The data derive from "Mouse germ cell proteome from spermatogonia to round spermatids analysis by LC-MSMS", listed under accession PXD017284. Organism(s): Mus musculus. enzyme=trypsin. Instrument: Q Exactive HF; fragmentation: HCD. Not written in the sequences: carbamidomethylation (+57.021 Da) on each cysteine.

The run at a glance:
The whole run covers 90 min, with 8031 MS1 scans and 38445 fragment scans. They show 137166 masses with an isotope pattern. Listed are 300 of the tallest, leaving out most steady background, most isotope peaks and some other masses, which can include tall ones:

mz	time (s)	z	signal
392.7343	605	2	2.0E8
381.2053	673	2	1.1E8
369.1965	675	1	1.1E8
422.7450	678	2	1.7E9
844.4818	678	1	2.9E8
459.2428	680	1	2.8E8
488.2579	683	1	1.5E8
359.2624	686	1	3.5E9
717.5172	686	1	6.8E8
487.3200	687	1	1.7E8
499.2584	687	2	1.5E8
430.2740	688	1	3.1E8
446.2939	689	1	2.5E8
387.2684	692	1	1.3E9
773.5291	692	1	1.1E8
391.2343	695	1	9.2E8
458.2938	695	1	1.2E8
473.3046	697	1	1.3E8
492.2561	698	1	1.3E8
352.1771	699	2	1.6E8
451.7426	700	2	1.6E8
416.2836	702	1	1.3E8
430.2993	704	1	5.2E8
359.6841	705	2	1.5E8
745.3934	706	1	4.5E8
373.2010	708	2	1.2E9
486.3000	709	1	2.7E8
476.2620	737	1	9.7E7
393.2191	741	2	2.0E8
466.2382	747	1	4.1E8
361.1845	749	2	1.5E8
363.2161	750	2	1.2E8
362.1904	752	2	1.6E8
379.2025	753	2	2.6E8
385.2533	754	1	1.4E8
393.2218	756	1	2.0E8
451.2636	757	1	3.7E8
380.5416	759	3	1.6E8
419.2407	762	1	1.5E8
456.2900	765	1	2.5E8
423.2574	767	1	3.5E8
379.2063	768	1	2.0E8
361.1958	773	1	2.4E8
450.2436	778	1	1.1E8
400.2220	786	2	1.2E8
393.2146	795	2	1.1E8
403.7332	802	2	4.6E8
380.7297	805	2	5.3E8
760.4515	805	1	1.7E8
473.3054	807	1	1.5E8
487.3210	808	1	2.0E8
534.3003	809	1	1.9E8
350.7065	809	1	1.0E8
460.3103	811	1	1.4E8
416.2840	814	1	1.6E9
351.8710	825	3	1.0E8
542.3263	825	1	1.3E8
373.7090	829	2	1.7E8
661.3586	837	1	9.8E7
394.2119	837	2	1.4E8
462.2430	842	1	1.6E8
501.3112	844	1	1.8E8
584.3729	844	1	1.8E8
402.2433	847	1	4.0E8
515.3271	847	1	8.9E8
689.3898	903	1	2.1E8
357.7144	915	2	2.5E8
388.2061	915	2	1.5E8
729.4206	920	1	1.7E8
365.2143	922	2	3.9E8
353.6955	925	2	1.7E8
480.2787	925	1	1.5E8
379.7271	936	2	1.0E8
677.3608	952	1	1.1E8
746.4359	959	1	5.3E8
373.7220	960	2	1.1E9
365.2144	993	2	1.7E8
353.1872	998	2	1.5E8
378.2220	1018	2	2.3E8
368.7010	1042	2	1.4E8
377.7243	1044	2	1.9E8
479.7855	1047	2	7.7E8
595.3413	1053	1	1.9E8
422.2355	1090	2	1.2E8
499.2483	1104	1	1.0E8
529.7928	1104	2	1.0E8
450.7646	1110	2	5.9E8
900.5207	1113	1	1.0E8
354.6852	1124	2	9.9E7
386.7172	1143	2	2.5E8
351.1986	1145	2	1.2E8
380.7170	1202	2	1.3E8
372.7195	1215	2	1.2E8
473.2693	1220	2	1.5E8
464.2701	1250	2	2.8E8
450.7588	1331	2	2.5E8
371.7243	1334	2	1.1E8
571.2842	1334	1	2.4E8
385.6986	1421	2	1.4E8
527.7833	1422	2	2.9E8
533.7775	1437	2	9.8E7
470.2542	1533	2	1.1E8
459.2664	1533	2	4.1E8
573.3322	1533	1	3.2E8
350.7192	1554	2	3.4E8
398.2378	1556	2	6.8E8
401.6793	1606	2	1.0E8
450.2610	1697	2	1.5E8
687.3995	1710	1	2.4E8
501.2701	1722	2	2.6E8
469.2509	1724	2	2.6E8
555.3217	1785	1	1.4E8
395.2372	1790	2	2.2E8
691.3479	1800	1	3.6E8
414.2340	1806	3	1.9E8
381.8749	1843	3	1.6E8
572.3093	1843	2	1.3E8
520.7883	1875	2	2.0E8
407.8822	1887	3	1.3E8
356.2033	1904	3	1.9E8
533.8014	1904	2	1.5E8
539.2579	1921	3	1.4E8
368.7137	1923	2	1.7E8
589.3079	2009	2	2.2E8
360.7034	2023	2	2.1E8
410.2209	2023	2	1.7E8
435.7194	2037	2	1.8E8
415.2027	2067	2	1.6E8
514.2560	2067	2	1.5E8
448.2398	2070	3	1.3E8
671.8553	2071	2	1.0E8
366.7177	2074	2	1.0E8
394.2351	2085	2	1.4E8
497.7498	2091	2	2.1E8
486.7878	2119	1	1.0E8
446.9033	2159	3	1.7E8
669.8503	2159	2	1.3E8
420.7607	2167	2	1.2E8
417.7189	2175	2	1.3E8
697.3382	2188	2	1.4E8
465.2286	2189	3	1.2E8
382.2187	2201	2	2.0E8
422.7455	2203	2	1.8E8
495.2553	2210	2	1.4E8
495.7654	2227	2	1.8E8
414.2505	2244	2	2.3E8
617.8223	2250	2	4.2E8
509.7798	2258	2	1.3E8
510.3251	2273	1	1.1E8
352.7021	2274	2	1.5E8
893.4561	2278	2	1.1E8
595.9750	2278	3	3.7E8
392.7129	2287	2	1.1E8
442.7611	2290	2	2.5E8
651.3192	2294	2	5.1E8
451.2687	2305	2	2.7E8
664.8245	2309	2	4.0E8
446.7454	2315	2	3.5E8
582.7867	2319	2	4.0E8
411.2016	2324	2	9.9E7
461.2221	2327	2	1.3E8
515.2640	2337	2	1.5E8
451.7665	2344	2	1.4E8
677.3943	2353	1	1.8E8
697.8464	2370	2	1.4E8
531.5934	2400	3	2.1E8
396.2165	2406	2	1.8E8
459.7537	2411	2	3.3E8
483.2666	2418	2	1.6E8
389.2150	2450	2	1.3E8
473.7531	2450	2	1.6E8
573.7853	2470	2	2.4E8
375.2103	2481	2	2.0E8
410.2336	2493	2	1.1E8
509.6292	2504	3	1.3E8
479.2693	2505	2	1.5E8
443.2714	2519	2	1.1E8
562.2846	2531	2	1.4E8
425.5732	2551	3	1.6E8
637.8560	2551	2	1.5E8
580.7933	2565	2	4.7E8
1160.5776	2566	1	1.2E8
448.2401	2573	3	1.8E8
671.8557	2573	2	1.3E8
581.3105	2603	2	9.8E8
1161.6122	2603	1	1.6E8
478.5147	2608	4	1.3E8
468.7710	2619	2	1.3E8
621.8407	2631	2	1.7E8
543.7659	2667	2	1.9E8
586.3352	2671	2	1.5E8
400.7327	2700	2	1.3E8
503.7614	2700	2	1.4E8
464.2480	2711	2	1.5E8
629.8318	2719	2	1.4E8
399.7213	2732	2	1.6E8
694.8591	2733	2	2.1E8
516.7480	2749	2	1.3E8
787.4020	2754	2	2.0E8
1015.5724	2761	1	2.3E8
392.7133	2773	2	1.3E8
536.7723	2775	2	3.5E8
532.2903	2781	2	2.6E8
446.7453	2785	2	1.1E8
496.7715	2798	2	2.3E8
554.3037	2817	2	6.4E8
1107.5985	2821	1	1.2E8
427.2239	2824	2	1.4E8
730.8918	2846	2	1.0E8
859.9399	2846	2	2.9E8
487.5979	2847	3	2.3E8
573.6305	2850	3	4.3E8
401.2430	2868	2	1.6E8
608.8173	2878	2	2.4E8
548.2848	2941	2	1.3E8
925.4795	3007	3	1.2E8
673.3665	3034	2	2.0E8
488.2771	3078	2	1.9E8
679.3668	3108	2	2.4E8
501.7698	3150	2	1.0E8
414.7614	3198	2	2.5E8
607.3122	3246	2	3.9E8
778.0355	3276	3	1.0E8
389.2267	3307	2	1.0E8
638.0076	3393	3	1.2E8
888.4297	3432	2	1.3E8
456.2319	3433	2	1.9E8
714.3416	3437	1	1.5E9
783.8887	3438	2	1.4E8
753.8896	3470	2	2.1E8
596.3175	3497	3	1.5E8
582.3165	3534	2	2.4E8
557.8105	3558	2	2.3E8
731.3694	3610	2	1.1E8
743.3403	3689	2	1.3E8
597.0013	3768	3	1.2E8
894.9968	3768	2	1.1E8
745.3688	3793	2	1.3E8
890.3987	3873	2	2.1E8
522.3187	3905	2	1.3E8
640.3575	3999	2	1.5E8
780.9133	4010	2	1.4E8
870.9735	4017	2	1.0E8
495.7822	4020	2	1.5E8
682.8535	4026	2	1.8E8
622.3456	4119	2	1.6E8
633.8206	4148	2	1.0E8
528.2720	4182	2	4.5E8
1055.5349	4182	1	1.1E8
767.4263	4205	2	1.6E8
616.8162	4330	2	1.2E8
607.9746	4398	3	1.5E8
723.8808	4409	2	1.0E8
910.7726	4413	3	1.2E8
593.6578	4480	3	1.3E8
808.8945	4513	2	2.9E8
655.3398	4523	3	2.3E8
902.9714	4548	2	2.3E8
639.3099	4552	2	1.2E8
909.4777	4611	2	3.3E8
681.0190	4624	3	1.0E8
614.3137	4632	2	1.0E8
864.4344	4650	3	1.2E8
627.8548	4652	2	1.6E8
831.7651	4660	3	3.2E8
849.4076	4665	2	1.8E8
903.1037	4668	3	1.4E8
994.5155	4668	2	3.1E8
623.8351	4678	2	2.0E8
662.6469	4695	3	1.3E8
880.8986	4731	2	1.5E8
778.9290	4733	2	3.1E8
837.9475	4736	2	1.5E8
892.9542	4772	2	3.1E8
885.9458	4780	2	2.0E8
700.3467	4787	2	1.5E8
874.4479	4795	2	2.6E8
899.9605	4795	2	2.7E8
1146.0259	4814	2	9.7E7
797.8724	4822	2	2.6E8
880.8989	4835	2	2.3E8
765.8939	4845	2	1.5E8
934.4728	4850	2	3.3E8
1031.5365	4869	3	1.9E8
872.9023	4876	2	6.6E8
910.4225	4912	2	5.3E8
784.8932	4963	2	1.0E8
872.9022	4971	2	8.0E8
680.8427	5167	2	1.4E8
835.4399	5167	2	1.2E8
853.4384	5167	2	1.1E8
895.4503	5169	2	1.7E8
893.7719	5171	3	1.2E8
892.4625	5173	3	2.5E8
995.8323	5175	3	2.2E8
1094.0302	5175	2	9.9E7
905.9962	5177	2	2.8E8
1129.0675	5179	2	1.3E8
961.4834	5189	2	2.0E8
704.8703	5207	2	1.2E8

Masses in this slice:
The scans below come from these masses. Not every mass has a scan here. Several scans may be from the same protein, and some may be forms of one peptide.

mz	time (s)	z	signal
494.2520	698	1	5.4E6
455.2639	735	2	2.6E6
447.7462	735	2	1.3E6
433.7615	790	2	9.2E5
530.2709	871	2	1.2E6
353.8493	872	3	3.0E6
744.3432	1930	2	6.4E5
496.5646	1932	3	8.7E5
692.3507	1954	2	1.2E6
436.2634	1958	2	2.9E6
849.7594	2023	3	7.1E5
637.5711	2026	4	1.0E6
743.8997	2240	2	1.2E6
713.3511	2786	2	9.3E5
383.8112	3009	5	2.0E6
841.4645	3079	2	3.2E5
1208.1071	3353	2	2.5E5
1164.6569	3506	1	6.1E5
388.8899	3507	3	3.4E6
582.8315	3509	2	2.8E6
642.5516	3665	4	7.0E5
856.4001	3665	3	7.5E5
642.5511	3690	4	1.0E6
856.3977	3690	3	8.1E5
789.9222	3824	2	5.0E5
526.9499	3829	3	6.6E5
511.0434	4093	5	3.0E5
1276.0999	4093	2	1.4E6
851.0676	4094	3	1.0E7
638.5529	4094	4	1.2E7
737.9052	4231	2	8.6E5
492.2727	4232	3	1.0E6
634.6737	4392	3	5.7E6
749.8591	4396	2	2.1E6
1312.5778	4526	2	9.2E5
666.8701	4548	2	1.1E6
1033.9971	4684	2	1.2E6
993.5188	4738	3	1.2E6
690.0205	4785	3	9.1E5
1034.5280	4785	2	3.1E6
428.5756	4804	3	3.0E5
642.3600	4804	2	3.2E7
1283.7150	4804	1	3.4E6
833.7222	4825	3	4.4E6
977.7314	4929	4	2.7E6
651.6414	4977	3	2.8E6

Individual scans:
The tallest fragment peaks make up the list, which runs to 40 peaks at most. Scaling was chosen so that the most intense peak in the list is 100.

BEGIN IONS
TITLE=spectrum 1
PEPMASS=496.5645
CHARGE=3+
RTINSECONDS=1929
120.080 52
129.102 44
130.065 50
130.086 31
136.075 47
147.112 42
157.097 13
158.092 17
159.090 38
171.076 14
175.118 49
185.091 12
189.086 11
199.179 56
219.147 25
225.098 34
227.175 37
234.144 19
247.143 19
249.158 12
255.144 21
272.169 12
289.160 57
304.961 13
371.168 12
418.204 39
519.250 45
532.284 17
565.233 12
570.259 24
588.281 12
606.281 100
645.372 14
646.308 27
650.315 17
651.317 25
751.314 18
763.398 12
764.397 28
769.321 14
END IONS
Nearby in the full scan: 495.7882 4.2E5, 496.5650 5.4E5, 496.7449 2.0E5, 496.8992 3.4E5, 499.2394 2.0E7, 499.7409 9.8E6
Match: SPSHSSWLSTEGGR
Match confidence: 0.99
Source protein: Rab11 family-interacting protein 5 (Rab11fip5, Q6ZQ33)
Fragment ions: 157.097 -> a2, 158.092 -> y1-NH3, 159.090 -> imm W, 175.118 -> y1, 185.091 -> b2, 289.160 -> y3, 418.204 -> y4, 519.250 -> y5, 565.233 -> b6-H2O, 606.281 -> y6, 751.314 -> b7-H2O, 769.321 -> b7

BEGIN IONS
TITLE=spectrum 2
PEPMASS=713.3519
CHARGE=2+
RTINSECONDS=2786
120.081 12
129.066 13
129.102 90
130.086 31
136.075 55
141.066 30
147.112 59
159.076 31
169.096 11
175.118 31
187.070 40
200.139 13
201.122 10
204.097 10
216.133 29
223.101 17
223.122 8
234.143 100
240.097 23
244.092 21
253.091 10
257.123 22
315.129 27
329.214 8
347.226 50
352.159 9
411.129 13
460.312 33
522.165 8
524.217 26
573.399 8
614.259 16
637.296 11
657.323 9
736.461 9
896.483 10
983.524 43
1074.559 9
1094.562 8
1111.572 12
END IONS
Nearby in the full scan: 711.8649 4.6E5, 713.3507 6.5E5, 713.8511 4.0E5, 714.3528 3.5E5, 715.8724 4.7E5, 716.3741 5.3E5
Match: ADQQSCYIIISK
Match confidence: 0.99
Source protein: Rap guanine nucleotide exchange factor (GEF) 6 (Rapgef6, Q5NCJ5)
Fragment ions: 129.102 -> y1-H2O, 130.086 -> y1-NH3, 136.075 -> imm Y, 147.112 -> y1, 159.076 -> a2, 187.070 -> b2, 201.122 -> internal IS, 216.133 -> y2-H2O, 234.143 -> y2, 244.092 -> internal DQ, 257.123 -> internal QQ, 315.129 -> b3, 329.214 -> y3-H2O, 347.226 -> y3, 411.129 -> internal SCY, 460.312 -> y4, 524.217 -> internal SCYI, 573.399 -> y5, 736.461 -> y6, 896.483 -> y7, 983.524 -> y8, 1094.562 -> y9-NH3, 1111.572 -> y9

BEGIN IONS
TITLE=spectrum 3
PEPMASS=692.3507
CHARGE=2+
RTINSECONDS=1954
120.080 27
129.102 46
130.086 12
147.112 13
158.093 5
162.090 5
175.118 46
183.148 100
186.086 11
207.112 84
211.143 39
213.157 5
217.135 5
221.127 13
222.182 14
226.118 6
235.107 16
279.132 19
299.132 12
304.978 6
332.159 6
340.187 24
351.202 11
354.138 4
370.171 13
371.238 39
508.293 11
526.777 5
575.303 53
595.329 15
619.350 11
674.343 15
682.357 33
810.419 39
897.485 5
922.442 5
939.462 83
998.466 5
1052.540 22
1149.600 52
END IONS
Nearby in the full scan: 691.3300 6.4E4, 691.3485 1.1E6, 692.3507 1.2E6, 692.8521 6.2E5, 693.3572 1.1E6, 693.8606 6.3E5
Match: SFPIEQSSHPVR
Match confidence: 0.99
Source protein: WD repeat-containing protein 13 (Wdr13, Q91V09)
Fragment ions: 120.080 -> imm F, 158.093 -> y1-NH3, 175.118 -> y1, 183.148 -> internal PI-CO, 207.112 -> a2, 211.143 -> internal PI, 235.107 -> b2, 332.159 -> b3, 340.187 -> internal PIE, 371.238 -> y3, 508.293 -> y4, 526.777 -> y9++, 575.303 -> y10++, 595.329 -> y5, 682.357 -> y6, 810.419 -> y7, 922.442 -> y8-NH3, 939.462 -> y8, 1052.540 -> y9, 1149.600 -> y10

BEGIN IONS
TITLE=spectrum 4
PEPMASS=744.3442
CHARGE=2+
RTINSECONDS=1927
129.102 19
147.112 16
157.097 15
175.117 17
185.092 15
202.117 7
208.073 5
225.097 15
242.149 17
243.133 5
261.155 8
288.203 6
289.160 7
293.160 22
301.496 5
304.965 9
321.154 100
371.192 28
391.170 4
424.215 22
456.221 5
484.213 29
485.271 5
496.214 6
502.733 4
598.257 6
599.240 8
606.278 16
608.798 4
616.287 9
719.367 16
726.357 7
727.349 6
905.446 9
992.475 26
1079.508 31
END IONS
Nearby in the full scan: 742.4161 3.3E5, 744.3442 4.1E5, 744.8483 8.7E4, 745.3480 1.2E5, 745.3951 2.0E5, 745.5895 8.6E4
Same neutral mass as scan 1, in a different charge state and at about the same time. Shared peaks include that scan's b2, y1, y3 and y6.
Match: SPSHSSWLSTEGGR
Match confidence: 0.99
Source protein: Rab11 family-interacting protein 5 (Rab11fip5, Q6ZQ33)
Fragment ions: 157.097 -> a2, 175.117 -> y1, 185.092 -> b2, 289.160 -> y3, 391.170 -> b4-H2O, 496.214 -> b5, 606.278 -> y6, 719.367 -> y7, 905.446 -> y8, 992.475 -> y9, 1079.508 -> y10

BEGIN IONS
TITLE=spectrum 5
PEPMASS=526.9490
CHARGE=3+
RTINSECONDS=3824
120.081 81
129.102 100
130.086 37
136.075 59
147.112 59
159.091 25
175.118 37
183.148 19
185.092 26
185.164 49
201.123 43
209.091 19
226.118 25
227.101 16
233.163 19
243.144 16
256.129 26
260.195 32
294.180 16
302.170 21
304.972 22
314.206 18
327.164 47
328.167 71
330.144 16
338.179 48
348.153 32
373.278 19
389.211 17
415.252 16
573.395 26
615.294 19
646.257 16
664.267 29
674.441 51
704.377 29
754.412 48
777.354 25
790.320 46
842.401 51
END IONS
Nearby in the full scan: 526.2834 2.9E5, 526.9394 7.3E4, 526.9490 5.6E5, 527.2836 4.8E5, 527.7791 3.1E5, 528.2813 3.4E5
Match: VKEEEPLPSYLFK
Match confidence: 0.90
Source protein: Scm-like with four MBT domains protein 1 (Sfmbt1, Q9JMD1)
Fragment ions: 120.081 -> imm F, 129.102 -> y1-H2O, 130.086 -> y1-NH3, 136.075 -> imm Y, 147.112 -> y1, 294.180 -> y2, 330.144 -> internal PSY-H2O, 348.153 -> internal PSY, 615.294 -> b5, 754.412 -> y6

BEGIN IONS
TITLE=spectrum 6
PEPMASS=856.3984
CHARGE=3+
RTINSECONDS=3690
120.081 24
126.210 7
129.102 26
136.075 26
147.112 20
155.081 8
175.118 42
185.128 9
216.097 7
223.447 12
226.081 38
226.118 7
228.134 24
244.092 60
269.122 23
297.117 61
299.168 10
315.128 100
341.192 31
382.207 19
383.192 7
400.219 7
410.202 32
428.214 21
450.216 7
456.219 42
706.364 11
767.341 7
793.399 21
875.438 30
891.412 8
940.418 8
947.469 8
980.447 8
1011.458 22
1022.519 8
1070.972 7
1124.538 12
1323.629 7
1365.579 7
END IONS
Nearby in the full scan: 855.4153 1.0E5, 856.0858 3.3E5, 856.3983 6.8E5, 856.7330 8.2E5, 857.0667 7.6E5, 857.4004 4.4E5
Match: ENALVQMADGSQAQLAM[Oxidation]SHLN[Deamidated]GHK
Match confidence: 0.98
Source protein: Polypyrimidine tract-binding protein 1 (Ptbp1, P17225)
Fragment ions: 129.102 -> y1-H2O, 147.112 -> y1, 185.128 -> internal AL, 216.097 -> a2, 226.081 -> b2-H2O, 228.134 -> internal VQ, 244.092 -> b2, 297.117 -> b3-H2O, 299.168 -> internal NAL, 315.128 -> b3, 341.192 -> y3, 400.219 -> a4, 410.202 -> b4-H2O, 428.214 -> b4, 456.219 -> y4, 706.364 -> y6, 793.399 -> y7, 891.412 -> y17++, 940.418 -> y8, 947.469 -> y9-CH4SO, 1011.458 -> y9, 1124.538 -> y10, 1323.629 -> y12

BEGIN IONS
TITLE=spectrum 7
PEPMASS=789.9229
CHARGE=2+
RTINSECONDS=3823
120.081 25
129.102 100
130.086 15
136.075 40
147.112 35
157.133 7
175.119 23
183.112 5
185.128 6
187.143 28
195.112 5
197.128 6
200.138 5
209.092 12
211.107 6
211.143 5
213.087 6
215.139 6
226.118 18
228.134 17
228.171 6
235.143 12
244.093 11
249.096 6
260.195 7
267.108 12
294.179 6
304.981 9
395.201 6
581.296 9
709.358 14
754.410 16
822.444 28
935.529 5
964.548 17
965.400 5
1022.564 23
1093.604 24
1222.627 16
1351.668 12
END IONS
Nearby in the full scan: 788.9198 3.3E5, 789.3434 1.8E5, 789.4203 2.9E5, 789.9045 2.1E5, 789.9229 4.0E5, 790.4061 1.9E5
Same neutral mass as scan 5, in a different charge state and at about the same time. The peaks in common include scan 5's y1, y2 and y6.
Match: VKEEEPLPSYLFK
Match confidence: 0.99
Source protein: Scm-like with four MBT domains protein 1 (Sfmbt1, Q9JMD1)
Fragment ions: 120.081 -> imm F, 129.102 -> y1-H2O, 130.086 -> y1-NH3, 136.075 -> imm Y, 147.112 -> y1, 211.143 -> b2-NH3, 228.171 -> b2, 294.179 -> y2, 754.410 -> y6, 964.548 -> y8, 1093.604 -> y9, 1222.627 -> y10, 1351.668 -> y11
Probable co-eluting peptide: LNEEASIIQSVGYR/2 at m/z 789.91, with 175.119 -> y1, 228.134 -> b2, 395.201 -> y3, 709.358 -> y6, 822.444 -> y7, 935.529 -> y8, 1022.564 -> y9

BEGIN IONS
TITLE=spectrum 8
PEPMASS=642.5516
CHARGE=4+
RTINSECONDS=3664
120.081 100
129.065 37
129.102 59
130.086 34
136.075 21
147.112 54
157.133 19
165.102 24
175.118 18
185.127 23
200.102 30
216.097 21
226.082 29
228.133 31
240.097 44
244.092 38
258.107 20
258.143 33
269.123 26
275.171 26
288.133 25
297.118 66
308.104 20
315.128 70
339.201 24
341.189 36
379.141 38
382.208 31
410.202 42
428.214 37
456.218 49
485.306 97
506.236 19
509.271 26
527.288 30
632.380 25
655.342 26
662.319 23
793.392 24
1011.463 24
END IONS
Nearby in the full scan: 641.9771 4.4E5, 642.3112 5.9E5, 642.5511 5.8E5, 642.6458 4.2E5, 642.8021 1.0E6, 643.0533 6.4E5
Same neutral mass as scan 6, in a different charge state and at about the same time. Shared peaks include scan 6's b2, b3, b4, y1, y3, y4, y7 and y9.
Match: ENALVQMADGSQAQLAM[Oxidation]SHLN[Deamidated]GHK
Match confidence: 0.90
Source protein: Polypyrimidine tract-binding protein 1 (Ptbp1, P17225)
Fragment ions: 129.102 -> y1-H2O, 130.086 -> y1-NH3, 147.112 -> y1, 157.133 -> internal AL-CO, 185.127 -> internal AL, 200.102 -> internal QA, 216.097 -> a2, 226.082 -> b2-H2O, 228.133 -> internal VQ, 244.092 -> b2, 297.118 -> b3-H2O, 315.128 -> b3, 341.189 -> y3, 410.202 -> b4-H2O, 428.214 -> b4, 456.218 -> y4, 506.236 -> y9++, 509.271 -> b5-H2O, 655.342 -> b6, 662.319 -> y12++, 793.392 -> y7, 1011.463 -> y9

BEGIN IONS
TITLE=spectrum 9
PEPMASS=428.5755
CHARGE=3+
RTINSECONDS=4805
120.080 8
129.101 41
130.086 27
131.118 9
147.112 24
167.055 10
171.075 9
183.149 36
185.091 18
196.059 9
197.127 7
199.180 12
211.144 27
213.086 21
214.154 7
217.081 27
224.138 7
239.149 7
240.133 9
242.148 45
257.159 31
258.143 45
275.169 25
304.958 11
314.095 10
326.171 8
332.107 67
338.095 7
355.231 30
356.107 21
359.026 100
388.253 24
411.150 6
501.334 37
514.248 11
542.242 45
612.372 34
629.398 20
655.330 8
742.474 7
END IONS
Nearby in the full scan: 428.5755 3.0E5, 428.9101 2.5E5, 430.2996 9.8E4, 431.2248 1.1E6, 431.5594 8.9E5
Match: TDDPLLQLLQK
Match confidence: 0.99
Source protein: m7GpppX diphosphatase (Dcps, Q9DAR7)
Fragment ions: 129.101 -> y1-H2O, 130.086 -> y1-NH3, 147.112 -> y1, 183.149 -> internal PL-CO, 185.091 -> internal DP-CO, 211.144 -> internal PL, 213.086 -> internal DP, 214.154 -> internal LQ-CO, 217.081 -> b2, 242.148 -> internal LQ, 257.159 -> y2-H2O, 258.143 -> y2-NH3, 275.169 -> y2, 314.095 -> b3-H2O, 326.171 -> internal DPL, 332.107 -> b3, 355.231 -> internal LLQ, 388.253 -> y3, 411.150 -> b4-H2O, 501.334 -> y4, 514.248 -> a5, 542.242 -> b5, 612.372 -> y5-NH3, 629.398 -> y5, 655.330 -> b6, 742.474 -> y6

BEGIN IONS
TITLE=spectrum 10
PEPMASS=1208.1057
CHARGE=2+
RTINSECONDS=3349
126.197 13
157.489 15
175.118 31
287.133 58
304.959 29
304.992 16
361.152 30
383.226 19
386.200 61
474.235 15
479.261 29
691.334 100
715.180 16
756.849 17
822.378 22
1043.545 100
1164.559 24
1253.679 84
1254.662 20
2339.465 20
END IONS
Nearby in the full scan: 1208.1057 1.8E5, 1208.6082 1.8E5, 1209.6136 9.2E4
Match: SICLATESGDKPIPSVTENIQR
Match confidence: 0.60
Could also be: something unlisted, probability 0.40
Source protein: N-acetyltransferase ESCO2 (Esco2, Q8CIB9), if the peptide is right
Fragment ions: 175.118 -> y1, 361.152 -> b3, 474.235 -> b4, 1043.545 -> y9, 1253.679 -> y11

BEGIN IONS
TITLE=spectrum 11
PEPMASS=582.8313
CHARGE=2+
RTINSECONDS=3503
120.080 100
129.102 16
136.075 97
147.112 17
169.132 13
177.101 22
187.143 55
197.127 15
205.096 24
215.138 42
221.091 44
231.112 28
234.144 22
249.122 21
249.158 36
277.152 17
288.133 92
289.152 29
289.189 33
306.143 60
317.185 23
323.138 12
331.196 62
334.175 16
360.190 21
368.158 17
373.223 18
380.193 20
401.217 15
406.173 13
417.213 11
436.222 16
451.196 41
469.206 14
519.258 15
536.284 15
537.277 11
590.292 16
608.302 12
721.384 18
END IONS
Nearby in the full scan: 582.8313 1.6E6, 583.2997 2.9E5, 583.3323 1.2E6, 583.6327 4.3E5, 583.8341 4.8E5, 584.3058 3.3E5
Match: ELHIN[Deamidated]LIPSK
Match confidence: 0.98
Source protein: Heat shock protein HSP 90-alpha (Hsp90aa1, P07901)
Fragment ions: 129.102 -> y1-H2O, 147.112 -> y1, 215.138 -> a2, 234.144 -> y2, 331.196 -> y3, 380.193 -> b3, 590.292 -> b5-H2O, 608.302 -> b5, 721.384 -> b6

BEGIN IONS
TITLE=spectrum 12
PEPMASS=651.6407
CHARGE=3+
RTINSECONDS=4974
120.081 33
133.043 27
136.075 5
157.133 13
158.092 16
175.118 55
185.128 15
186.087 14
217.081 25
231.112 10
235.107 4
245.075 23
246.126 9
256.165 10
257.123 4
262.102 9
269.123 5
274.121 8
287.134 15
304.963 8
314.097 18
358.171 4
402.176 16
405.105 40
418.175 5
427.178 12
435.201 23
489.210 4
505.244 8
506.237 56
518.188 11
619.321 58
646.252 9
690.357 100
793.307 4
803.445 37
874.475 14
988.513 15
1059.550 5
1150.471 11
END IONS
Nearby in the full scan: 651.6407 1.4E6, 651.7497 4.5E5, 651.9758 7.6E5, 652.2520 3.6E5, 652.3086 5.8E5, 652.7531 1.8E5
Match: DECLQFTANALALAMER
Match confidence: 0.99
Source protein: Proteasome subunit beta type-6 (Psmb6, Q60692)
Fragment ions: 120.081 -> imm F, 133.043 -> imm C(cam), 157.133 -> internal AL-CO, 158.092 -> y1-NH3, 175.118 -> y1, 185.128 -> internal AL, 186.087 -> internal AN, 217.081 -> a2, 245.075 -> b2, 246.126 -> internal CL-CO, 256.165 -> internal ALA, 257.123 -> internal ANA, 274.121 -> internal CL, 287.134 -> y2-NH3, 358.171 -> internal TANA, 402.176 -> internal CLQ, 405.105 -> b3, 418.175 -> y3-NH3, 435.201 -> y3, 489.210 -> y4-NH3, 506.237 -> y4, 518.188 -> b4, 619.321 -> y5, 646.252 -> b5, 690.357 -> y6, 793.307 -> b6, 803.445 -> y7, 874.475 -> y8, 988.513 -> y9, 1059.550 -> y10, 1150.471 -> b10

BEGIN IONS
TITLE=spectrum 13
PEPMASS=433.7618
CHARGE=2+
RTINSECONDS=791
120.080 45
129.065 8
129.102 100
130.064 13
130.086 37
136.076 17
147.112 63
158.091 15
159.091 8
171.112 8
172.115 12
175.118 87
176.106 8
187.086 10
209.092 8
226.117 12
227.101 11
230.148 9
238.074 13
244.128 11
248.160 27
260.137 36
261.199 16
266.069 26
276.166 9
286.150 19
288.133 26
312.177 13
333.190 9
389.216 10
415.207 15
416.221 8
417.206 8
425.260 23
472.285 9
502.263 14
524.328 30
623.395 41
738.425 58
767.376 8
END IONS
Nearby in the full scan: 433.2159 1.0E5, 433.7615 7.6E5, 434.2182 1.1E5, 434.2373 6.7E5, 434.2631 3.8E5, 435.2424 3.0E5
Match: KDVVIHR
Match confidence: 0.99
Source protein: Transcription termination factor 2 (Ttf2, Q5NC05)
Fragment ions: 158.091 -> y1-NH3, 175.118 -> y1, 226.117 -> b2-H2O, 227.101 -> b2-NH3, 244.128 -> b2, 312.177 -> y2, 425.260 -> y3, 524.328 -> y4, 623.395 -> y5, 738.425 -> y6

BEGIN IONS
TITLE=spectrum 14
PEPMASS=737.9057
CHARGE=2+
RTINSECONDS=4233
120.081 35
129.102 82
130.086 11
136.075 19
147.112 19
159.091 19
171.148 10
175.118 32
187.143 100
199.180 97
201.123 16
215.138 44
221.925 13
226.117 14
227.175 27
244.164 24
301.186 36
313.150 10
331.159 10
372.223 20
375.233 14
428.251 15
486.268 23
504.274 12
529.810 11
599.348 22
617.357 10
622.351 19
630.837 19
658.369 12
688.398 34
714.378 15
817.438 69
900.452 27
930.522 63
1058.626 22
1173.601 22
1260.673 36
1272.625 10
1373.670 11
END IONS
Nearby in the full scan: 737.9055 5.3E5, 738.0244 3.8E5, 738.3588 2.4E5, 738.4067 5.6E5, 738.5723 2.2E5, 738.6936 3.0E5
Match: TLSDKLEALESLR
Match confidence: 0.99
Source protein: Rootletin (Crocc, Q8CJ40)
Fragment ions: 175.118 -> y1, 187.143 -> a2, 201.123 -> internal LS, 215.138 -> b2, 313.150 -> internal SDK-H2O, 331.159 -> internal SDK, 375.233 -> y3, 486.268 -> b9++, 504.274 -> y4, 529.810 -> y9++, 599.348 -> y5-H2O, 617.357 -> y5, 630.837 -> y11++, 658.369 -> b6, 688.398 -> y6, 817.438 -> y7, 930.522 -> y8, 1058.626 -> y9, 1260.673 -> y11

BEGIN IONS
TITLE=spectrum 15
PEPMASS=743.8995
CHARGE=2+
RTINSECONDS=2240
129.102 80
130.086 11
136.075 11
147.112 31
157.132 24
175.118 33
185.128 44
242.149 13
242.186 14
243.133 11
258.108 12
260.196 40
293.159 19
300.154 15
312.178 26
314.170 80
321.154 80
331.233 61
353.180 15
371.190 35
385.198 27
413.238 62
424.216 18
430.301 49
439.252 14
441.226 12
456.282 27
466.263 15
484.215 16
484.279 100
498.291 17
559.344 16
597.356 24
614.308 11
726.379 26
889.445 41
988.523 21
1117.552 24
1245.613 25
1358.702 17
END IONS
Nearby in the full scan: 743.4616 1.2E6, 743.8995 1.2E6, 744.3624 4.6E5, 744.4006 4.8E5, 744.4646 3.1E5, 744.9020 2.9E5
Match: KLQEVYTLAEHR
Match confidence: 0.99
Source protein: Importin-8 (Ipo8, Q7TMY7)
Fragment ions: 136.075 -> imm Y, 175.118 -> y1, 242.186 -> b2, 312.178 -> y2, 314.170 -> internal LAE, 353.180 -> internal LQE-H2O, 371.190 -> internal LQE, 441.226 -> y3, 614.308 -> y10-H2O++, 726.379 -> y6, 889.445 -> y7, 988.523 -> y8, 1117.552 -> y9, 1245.613 -> y10, 1358.702 -> y11

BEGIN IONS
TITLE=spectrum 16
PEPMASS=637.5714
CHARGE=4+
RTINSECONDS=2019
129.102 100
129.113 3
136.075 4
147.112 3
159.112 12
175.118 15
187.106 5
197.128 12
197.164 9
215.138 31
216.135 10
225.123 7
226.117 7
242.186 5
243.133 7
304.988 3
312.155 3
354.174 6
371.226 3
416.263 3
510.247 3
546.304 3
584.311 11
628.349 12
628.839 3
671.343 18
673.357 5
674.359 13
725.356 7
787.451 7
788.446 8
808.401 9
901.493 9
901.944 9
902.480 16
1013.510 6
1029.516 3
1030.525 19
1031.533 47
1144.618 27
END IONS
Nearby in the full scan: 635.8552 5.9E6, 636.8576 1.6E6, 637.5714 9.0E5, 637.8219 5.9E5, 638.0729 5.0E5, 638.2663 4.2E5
Match: ELSVTSKPQQPSESQLHSPSQPR
Match confidence: 0.90
Source protein: Transcription termination factor 2 (Ttf2, Q5NC05)
Fragment ions: 129.113 -> imm R, 175.118 -> y1, 215.138 -> a2, 225.123 -> b2-H2O, 243.133 -> b2, 312.155 -> b3-H2O, 354.174 -> internal PQQ, 584.311 -> y5, 671.343 -> y6, 725.356 -> y13++, 808.401 -> y7, 901.944 -> y16++, 1031.533 -> y9-H2O

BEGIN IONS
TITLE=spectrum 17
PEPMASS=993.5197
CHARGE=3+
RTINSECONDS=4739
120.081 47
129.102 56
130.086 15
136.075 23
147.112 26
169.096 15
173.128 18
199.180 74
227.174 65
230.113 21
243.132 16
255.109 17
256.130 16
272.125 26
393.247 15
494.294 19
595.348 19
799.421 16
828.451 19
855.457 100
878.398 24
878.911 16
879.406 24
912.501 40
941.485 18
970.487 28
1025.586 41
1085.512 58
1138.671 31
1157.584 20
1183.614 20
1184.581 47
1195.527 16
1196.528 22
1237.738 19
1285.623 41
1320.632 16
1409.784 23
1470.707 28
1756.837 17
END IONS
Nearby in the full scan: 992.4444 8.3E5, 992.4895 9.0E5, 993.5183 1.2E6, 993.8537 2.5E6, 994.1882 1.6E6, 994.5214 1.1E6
Match: IILEEGKEILVGDVGQTVDDPYTTFVK
Match confidence: 0.99
Source protein: Cofilin-1 (Cfl1, P18760)
Fragment ions: 120.081 -> imm F, 129.102 -> y1-H2O, 130.086 -> y1-NH3, 136.075 -> imm Y, 147.112 -> y1, 199.180 -> a2, 227.174 -> b2, 230.113 -> internal QT, 243.132 -> internal LE, 272.125 -> internal VGD, 393.247 -> y3, 494.294 -> y4, 595.348 -> y5, 855.457 -> y7, 912.501 -> b8, 970.487 -> y8, 1025.586 -> b9, 1085.512 -> y9, 1138.671 -> b10, 1183.614 -> b22-H2O++, 1184.581 -> y10, 1237.738 -> b11, 1285.623 -> y11, 1409.784 -> b13, 1470.707 -> y13

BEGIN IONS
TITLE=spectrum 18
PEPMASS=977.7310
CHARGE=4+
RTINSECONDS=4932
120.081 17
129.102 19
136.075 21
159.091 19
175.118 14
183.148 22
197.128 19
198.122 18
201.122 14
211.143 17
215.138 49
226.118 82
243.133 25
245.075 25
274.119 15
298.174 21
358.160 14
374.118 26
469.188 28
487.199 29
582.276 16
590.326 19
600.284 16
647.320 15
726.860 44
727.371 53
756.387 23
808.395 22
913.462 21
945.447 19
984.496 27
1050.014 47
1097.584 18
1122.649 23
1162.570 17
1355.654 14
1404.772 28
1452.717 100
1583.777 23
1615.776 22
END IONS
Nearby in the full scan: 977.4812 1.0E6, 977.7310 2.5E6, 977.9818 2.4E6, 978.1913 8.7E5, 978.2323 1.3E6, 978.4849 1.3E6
Match: none found

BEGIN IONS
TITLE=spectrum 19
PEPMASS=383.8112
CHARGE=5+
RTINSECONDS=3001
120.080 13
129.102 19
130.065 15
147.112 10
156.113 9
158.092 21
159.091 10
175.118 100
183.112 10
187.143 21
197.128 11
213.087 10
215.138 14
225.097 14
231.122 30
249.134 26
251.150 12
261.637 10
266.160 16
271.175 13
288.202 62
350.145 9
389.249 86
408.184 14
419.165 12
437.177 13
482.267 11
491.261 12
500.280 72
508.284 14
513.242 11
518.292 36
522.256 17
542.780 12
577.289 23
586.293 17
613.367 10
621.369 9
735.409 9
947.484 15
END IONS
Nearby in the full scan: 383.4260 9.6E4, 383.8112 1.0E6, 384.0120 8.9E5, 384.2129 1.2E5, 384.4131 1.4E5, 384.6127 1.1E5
Match: KHLEINPDHSIIETLR
Match confidence: 0.99
Source protein: Heat shock protein HSP 90-alpha (Hsp90aa1, P07901)
Fragment ions: 158.092 -> y1-NH3, 175.118 -> y1, 187.143 -> internal TL-CO, 197.128 -> internal TL-H2O, 213.087 -> internal PD, 215.138 -> internal TL, 225.097 -> internal HS, 249.134 -> b2-NH3, 251.150 -> internal HL, 266.160 -> b2, 271.175 -> y2-NH3, 288.202 -> y2, 350.145 -> internal PDH, 389.249 -> y3, 437.177 -> internal PDHS, 491.261 -> b4-NH3, 500.280 -> y4-H2O, 508.284 -> b4, 518.292 -> y4, 542.780 -> b9++, 577.289 -> b10-H2O++, 586.293 -> b10++, 613.367 -> y5-H2O, 621.369 -> b5, 735.409 -> b6, 947.484 -> b8

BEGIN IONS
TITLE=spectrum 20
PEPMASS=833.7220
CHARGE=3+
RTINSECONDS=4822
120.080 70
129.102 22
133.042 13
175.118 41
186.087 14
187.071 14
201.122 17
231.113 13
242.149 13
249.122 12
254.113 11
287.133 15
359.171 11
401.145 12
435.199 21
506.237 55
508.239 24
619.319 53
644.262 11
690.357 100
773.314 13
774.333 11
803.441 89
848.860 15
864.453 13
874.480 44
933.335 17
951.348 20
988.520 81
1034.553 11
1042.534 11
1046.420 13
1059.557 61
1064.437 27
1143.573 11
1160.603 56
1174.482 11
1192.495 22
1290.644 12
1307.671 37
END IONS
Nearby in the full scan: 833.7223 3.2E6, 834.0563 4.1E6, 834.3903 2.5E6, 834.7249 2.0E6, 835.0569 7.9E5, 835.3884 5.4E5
Relative to scan 12, the neutral mass is about 546.24 Da heavier. Recurring here: that scan's y3, y4, y5, y6, y7, y8, y9 and y10. Moved by the same mass: that scan's b3 to 951.348 (b8 here), b4 to 1064.437 (b9 here), b5 to 1192.495 (b10 here).
Match: EGMTKDECLQFTANALALAMER
Match confidence: 0.99
Source protein: Proteasome subunit beta type-6 (Psmb6, Q60692)
Fragment ions: 120.080 -> imm F, 133.042 -> imm C(cam), 175.118 -> y1, 186.087 -> internal AN, 187.071 -> b2, 231.113 -> internal FT-H2O, 242.149 -> internal LQ, 249.122 -> internal FT, 287.133 -> y2-NH3, 401.145 -> b4-H2O, 435.199 -> y3, 506.237 -> y4, 619.319 -> y5, 644.262 -> b6-H2O, 690.357 -> y6, 773.314 -> b7-H2O, 803.441 -> y7, 848.860 -> b15++, 874.480 -> y8, 933.335 -> b8-H2O, 951.348 -> b8, 988.520 -> y9, 1042.534 -> y10-NH3, 1046.420 -> b9-H2O, 1059.557 -> y10, 1064.437 -> b9, 1143.573 -> y11-NH3, 1160.603 -> y11, 1174.482 -> b10-H2O, 1192.495 -> b10, 1290.644 -> y12-NH3, 1307.671 -> y12

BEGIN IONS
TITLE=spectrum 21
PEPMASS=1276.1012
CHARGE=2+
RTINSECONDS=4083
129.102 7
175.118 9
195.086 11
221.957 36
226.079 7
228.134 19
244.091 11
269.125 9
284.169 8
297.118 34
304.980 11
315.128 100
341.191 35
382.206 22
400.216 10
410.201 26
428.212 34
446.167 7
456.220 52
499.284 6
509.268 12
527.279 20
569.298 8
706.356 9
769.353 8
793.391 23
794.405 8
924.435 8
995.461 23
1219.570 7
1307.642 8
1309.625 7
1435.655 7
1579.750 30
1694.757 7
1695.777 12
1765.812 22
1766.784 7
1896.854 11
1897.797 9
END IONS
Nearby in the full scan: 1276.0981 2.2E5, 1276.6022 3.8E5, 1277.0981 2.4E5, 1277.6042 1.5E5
Compared with scan 6, the neutral mass is about 15.99 Da lighter. Shared peaks include that scan's b2, b3, b4, y3, y4, y6 and y7. Shifted by that mass: scan 6's y8 to 924.435, y9 to 995.461, y12 to 1307.642.
Match: ENALVQMADGSQAQLAMSHLN[Deamidated]GHK
Match confidence: 0.99
Source protein: Polypyrimidine tract-binding protein 1 (Ptbp1, P17225)
Fragment ions: 129.102 -> y1-H2O, 195.086 -> internal GH, 226.079 -> b2-H2O, 228.134 -> internal VQ, 244.091 -> b2, 284.169 -> y2, 297.118 -> b3-H2O, 315.128 -> b3, 341.191 -> y3, 400.216 -> a4, 410.201 -> b4-H2O, 428.212 -> b4, 446.167 -> internal QMAD, 456.220 -> y4, 499.284 -> a5, 509.268 -> b5-H2O, 527.279 -> b5, 569.298 -> y5, 706.356 -> y6, 769.353 -> b7-NH3, 793.391 -> y7, 924.435 -> y8, 995.461 -> y9, 1219.570 -> y11-NH3, 1307.642 -> y12, 1579.750 -> y15, 1694.757 -> y16, 1765.812 -> y17, 1896.854 -> y18

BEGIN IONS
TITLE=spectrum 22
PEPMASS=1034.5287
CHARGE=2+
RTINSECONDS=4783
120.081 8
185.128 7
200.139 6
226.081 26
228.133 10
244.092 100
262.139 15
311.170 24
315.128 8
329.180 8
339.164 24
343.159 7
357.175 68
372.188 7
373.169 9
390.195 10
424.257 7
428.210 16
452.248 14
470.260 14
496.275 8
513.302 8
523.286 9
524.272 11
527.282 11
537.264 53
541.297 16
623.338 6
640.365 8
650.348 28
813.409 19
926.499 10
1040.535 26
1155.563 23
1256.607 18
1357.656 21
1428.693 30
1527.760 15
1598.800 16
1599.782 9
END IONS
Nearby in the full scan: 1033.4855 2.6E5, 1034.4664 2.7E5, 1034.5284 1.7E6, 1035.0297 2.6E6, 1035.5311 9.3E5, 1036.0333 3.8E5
Match: ENIIAVATTN[Deamidated]NLYIFQDK
Match confidence: 0.95
Source protein: Serine/threonine-protein phosphatase 2A 55 kDa regulatory subunit B alpha isoform (Ppp2r2a, Q6P1F6)
Fragment ions: 120.081 -> imm F, 185.128 -> internal IA, 200.139 -> internal NI-CO, 226.081 -> b2-H2O, 228.133 -> internal NI, 244.092 -> b2, 262.139 -> y2, 329.180 -> a3, 339.164 -> b3-H2O, 343.159 -> internal N[Deamidated]NL, 357.175 -> b3, 372.188 -> y3-H2O, 373.169 -> y3-NH3, 390.195 -> y3, 452.248 -> b4-H2O, 470.260 -> b4, 513.302 -> a5, 523.286 -> b5-H2O, 524.272 -> b5-NH3, 537.264 -> y4, 541.297 -> b5, 623.338 -> b6-NH3, 640.365 -> b6, 650.348 -> y5, 813.409 -> y6, 926.499 -> y7, 1040.535 -> y8, 1155.563 -> y9, 1256.607 -> y10, 1357.656 -> y11, 1428.693 -> y12, 1527.760 -> y13, 1598.800 -> y14

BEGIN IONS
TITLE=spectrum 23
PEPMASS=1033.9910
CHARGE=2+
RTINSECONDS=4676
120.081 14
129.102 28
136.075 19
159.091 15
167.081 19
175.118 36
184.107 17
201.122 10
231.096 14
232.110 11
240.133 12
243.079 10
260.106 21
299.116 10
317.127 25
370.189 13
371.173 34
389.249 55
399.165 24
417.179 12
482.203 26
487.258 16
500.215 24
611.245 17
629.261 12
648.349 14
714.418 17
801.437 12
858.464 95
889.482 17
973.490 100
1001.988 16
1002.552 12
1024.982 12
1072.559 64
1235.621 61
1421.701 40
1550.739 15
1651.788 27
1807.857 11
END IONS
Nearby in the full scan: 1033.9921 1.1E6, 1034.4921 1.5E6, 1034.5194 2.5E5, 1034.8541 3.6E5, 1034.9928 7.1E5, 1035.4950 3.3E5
Match: QMGVTEWYVN[Deamidated]GSPIDTLR
Match confidence: 0.99
Source protein: Protein Wiz (Wiz, O88286)
Fragment ions: 136.075 -> imm Y, 159.091 -> imm W, 175.118 -> y1, 201.122 -> internal VT, 231.096 -> internal TE, 232.110 -> a2, 243.079 -> b2-NH3, 260.106 -> b2, 299.116 -> b3-H2O, 317.127 -> b3, 389.249 -> y3, 399.165 -> b4-NH3, 500.215 -> b5-NH3, 629.261 -> b6-NH3, 714.418 -> y6, 801.437 -> y7, 858.464 -> y8, 973.490 -> y9, 1024.982 -> precursor-H2O++, 1072.559 -> y10, 1235.621 -> y11, 1421.701 -> y12, 1550.739 -> y13, 1651.788 -> y14

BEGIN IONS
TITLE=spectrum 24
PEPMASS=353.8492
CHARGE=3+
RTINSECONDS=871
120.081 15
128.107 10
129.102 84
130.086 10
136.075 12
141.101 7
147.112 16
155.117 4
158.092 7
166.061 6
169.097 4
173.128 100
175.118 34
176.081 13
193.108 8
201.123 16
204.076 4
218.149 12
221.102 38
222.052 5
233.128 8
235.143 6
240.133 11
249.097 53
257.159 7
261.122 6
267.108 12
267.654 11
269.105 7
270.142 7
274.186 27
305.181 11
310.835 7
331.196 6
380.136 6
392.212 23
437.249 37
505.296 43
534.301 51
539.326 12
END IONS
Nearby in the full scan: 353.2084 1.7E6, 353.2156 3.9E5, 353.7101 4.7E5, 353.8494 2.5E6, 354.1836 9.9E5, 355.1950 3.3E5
Match: EHMKPYVR
Match confidence: 0.99
Source protein: Importin-8 (Ipo8, Q7TMY7)
Fragment ions: 136.075 -> imm Y, 158.092 -> y1-NH3, 175.118 -> y1, 249.097 -> b2-H2O, 257.159 -> y2-NH3, 267.108 -> b2, 267.654 -> y4++, 274.186 -> y2, 310.835 -> y7+++, 380.136 -> b3-H2O, 437.249 -> y3, 534.301 -> y4

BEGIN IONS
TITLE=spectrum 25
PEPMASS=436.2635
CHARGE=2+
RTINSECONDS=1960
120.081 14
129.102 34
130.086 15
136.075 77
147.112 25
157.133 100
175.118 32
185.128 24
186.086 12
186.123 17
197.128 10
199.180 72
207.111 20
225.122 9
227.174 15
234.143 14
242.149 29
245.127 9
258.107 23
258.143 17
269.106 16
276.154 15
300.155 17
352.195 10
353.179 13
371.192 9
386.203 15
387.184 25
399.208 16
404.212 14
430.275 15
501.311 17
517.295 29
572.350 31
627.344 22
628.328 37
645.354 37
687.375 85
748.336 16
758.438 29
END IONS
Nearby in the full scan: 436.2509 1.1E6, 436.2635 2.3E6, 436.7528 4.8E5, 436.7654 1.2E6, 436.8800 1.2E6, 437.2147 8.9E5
Match: ILQLQEK
Match confidence: 0.75
Could also be: LLQIQEK, probability 0.20
Mass alone cannot separate the I and L versions.
Source protein: Transcription termination factor 2 (Ttf2, Q5NC05) (or a close relative)
Fragment ions, taking the likeliest candidate: 129.102 -> y1-H2O, 130.086 -> y1-NH3, 147.112 -> y1, 199.180 -> a2, 227.174 -> b2, 258.143 -> y2-H2O, 276.154 -> y2, 386.203 -> y3-H2O, 387.184 -> y3-NH3, 404.212 -> y3, 517.295 -> y4, 627.344 -> y5-H2O, 628.328 -> y5-NH3, 645.354 -> y5, 758.438 -> y6
Probable co-eluting peptide: AIDAALAAR/2 at m/z 436.25, with 175.118 -> y1, 185.128 -> b2, 300.155 -> b3, 371.192 -> b4, 430.275 -> y4, 501.311 -> y5, 572.350 -> y6, 687.375 -> y7

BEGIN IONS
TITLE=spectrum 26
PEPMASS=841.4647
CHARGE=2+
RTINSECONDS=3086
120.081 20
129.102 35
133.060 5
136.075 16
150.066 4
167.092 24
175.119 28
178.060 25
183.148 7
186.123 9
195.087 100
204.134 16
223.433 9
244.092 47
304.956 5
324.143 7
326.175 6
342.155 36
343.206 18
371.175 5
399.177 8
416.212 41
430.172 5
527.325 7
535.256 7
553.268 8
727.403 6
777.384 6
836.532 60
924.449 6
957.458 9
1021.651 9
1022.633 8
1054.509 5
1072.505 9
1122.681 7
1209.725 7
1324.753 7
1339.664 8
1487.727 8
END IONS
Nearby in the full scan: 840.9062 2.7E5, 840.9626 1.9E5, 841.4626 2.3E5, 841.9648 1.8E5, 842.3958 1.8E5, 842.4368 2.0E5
Match: DQLDSTGKPLVALPAR at M+1
Match confidence: 0.99
Source protein: Transcription termination factor 2 (Ttf2, Q5NC05)
Fragment ions: 175.119 -> y1, 244.092 -> b2, 343.206 -> y3, 527.325 -> y5, 836.532 -> y8, 924.449 -> b9-H2O, 1021.651 -> y10, 1209.725 -> y12, 1324.753 -> y13

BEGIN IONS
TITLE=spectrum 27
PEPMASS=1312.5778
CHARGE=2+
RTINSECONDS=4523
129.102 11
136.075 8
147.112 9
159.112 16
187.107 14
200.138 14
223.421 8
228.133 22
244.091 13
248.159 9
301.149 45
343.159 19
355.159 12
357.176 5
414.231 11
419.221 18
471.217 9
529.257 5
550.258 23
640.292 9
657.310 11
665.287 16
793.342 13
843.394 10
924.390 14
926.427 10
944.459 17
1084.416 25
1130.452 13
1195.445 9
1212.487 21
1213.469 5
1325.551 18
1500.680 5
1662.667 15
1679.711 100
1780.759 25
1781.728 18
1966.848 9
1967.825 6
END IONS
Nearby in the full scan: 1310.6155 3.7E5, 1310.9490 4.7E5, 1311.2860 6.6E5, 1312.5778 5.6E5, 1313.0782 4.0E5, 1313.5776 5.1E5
Match: SVNLDQWTPEQIQCMQDMGNTK at M+1
Match confidence: 0.90
Source protein: Stromal membrane-associated protein 1 (Smap1, Q91VZ6)
Fragment ions: 129.102 -> y1-H2O, 147.112 -> y1, 159.112 -> a2, 187.107 -> b2, 200.138 -> internal NL-CO, 228.133 -> internal NL, 244.091 -> internal DQ, 248.159 -> y2, 301.149 -> b3, 343.159 -> internal NLD, 355.159 -> internal PEQ, 357.176 -> internal LDQ, 414.231 -> b4, 419.221 -> y4, 471.217 -> internal NLDQ, 529.257 -> b5, 550.258 -> y5, 640.292 -> b6-NH3, 657.310 -> b6, 665.287 -> y6, 793.342 -> y7, 843.394 -> b7, 924.390 -> y8, 926.427 -> b8-H2O, 944.459 -> b8, 1084.416 -> y9, 1195.445 -> y10-NH3, 1212.487 -> y10, 1325.551 -> y11, 1662.667 -> y14-NH3, 1679.711 -> y14, 1780.759 -> y15, 1966.848 -> y16

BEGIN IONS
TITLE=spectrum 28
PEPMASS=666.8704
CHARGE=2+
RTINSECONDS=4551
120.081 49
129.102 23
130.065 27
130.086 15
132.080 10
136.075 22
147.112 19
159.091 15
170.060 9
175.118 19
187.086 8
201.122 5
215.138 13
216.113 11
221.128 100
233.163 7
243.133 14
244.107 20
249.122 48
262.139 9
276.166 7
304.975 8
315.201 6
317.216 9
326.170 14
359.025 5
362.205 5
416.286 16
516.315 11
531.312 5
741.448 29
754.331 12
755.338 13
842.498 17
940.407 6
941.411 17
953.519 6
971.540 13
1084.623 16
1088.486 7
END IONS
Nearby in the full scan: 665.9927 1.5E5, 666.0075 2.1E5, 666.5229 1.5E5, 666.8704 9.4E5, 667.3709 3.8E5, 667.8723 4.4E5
Match: TFLETPLDVGIK
Match confidence: 0.99
Source protein: Rap guanine nucleotide exchange factor (GEF) 6 (Rapgef6, Q5NCJ5)
Fragment ions: 120.081 -> imm F, 129.102 -> y1-H2O, 130.086 -> y1-NH3, 147.112 -> y1, 215.138 -> internal LE-CO, 221.128 -> a2, 243.133 -> internal LE, 249.122 -> b2, 317.216 -> y3, 326.170 -> internal PLD, 362.205 -> b3, 416.286 -> y4, 531.312 -> y5, 741.448 -> y7, 842.498 -> y8, 953.519 -> y9-H2O, 971.540 -> y9, 1084.623 -> y10

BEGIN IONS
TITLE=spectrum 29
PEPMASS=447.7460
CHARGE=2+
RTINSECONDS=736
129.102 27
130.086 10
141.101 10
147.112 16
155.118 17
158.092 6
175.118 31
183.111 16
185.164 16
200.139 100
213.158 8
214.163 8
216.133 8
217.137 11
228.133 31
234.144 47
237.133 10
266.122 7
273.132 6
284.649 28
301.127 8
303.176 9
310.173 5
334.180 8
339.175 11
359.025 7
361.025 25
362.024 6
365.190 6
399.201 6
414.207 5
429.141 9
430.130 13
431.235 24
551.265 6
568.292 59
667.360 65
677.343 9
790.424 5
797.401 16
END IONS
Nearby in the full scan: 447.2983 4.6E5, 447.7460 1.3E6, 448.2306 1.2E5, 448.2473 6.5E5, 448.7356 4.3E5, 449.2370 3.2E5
Match: NIVHQQR
Match confidence: 0.99
Source protein: F-BAR and double SH3 domains protein 2 (Fchsd2, Q3USJ8)
Fragment ions: 158.092 -> y1-NH3, 175.118 -> y1, 185.164 -> internal IV-CO, 200.139 -> a2, 213.158 -> internal IV, 228.133 -> b2, 237.133 -> internal VH, 266.122 -> internal HQ, 284.649 -> y4++, 303.176 -> y2, 310.173 -> b3-NH3, 334.180 -> y5++, 365.190 -> internal VHQ, 414.207 -> y3-NH3, 431.235 -> y3, 551.265 -> y4-NH3, 568.292 -> y4, 667.360 -> y5

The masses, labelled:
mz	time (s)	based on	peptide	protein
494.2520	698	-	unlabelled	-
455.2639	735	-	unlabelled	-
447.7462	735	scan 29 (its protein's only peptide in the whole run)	NIVHQQR	Fchsd2 (rests on one peptide)
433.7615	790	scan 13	KDVVIHR	Ttf2
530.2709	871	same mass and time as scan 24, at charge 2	EHMKPYVR	Ipo8
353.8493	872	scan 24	EHMKPYVR	Ipo8
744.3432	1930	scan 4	SPSHSSWLSTEGGR	Rab11fip5
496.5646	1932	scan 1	SPSHSSWLSTEGGR	Rab11fip5
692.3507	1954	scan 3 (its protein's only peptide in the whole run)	SFPIEQSSHPVR	Wdr13 (rests on one peptide)
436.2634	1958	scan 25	ILQLQEK (I or L uncertain)	Ttf2 (or a close relative)
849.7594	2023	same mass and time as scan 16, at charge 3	ELSVTSKPQQPSESQLHSPSQPR	Ttf2
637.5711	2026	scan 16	ELSVTSKPQQPSESQLHSPSQPR	Ttf2
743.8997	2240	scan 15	KLQEVYTLAEHR	Ipo8
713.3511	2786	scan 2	ADQQSCYIIISK	Rapgef6
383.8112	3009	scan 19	KHLEINPDHSIIETLR	Hsp90aa1
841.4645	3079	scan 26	DQLDSTGKPLVALPAR at M+1	Ttf2
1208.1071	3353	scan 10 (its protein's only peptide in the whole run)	SICLATESGDKPIPSVTENIQR (uncertain)	Esco2, if the peptide is right (rests on one peptide)
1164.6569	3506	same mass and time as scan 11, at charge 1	ELHIN[Deamidated]LIPSK	Hsp90aa1
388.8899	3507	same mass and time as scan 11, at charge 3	ELHIN[Deamidated]LIPSK	Hsp90aa1
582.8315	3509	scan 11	ELHIN[Deamidated]LIPSK	Hsp90aa1
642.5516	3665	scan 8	ENALVQMADGSQAQLAM[Oxidation]SHLN[Deamidated]GHK	Ptbp1
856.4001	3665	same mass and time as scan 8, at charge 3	ENALVQMADGSQAQLAM[Oxidation]SHLN[Deamidated]GHK	Ptbp1
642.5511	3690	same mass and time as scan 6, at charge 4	ENALVQMADGSQAQLAM[Oxidation]SHLN[Deamidated]GHK	Ptbp1
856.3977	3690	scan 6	ENALVQMADGSQAQLAM[Oxidation]SHLN[Deamidated]GHK	Ptbp1
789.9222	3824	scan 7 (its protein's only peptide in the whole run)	VKEEEPLPSYLFK	Sfmbt1 (rests on one peptide)
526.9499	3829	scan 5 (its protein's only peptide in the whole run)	VKEEEPLPSYLFK	Sfmbt1 (rests on one peptide)
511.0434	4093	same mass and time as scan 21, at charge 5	ENALVQMADGSQAQLAMSHLN[Deamidated]GHK	Ptbp1
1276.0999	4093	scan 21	ENALVQMADGSQAQLAMSHLN[Deamidated]GHK	Ptbp1
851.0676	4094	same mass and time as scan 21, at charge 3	ENALVQMADGSQAQLAMSHLN[Deamidated]GHK	Ptbp1
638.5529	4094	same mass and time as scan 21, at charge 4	ENALVQMADGSQAQLAMSHLN[Deamidated]GHK	Ptbp1
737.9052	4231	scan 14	TLSDKLEALESLR	Crocc
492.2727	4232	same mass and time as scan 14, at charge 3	TLSDKLEALESLR	Crocc
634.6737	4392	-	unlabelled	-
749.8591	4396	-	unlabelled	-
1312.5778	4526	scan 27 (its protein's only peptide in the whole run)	SVNLDQWTPEQIQCMQDMGNTK at M+1	Smap1 (rests on one peptide)
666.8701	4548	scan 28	TFLETPLDVGIK	Rapgef6
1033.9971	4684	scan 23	QMGVTEWYVN[Deamidated]GSPIDTLR	Wiz
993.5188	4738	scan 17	IILEEGKEILVGDVGQTVDDPYTTFVK	Cfl1
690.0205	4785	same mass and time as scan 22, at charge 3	ENIIAVATTN[Deamidated]NLYIFQDK	Ppp2r2a
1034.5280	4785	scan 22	ENIIAVATTN[Deamidated]NLYIFQDK	Ppp2r2a
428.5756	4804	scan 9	TDDPLLQLLQK	Dcps
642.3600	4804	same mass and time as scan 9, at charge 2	TDDPLLQLLQK	Dcps
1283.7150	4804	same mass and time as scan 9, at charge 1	TDDPLLQLLQK	Dcps
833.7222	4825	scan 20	EGMTKDECLQFTANALALAMER	Psmb6
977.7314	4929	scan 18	unlabelled	-
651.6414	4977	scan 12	DECLQFTANALALAMER	Psmb6

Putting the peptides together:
- Scans 2 and 28: 2 peptides of Rap guanine nucleotide exchange factor (GEF) 6 (Rapgef6, Q5NCJ5). These scans cover residues 164-175 and 473-484 of its 1131 residues.
- Scans 11 and 19: 2 peptides of Heat shock protein HSP 90-alpha (Hsp90aa1, P07901). These scans cover residues 75-84 and 633-648 of its 733 residues.
- Scans 12 and 20: 2 peptides of Proteasome subunit beta type-6 (Psmb6, Q60692). These scans cover residues 178-199 of its 238 residues.
- Scans 13, 16, 25 and 26: 4 peptides of Transcription termination factor 2 (Ttf2, Q5NC05). These scans cover residues 102-124, 799-814, 1085-1091 and 1102-1108 of its 1138 residues. 1 of the peptides could also come from a close relative.
- Scans 15 and 24: 2 peptides of Importin-8 (Ipo8, Q7TMY7). These scans cover residues 534-541 and 989-1000 of its 1010 residues.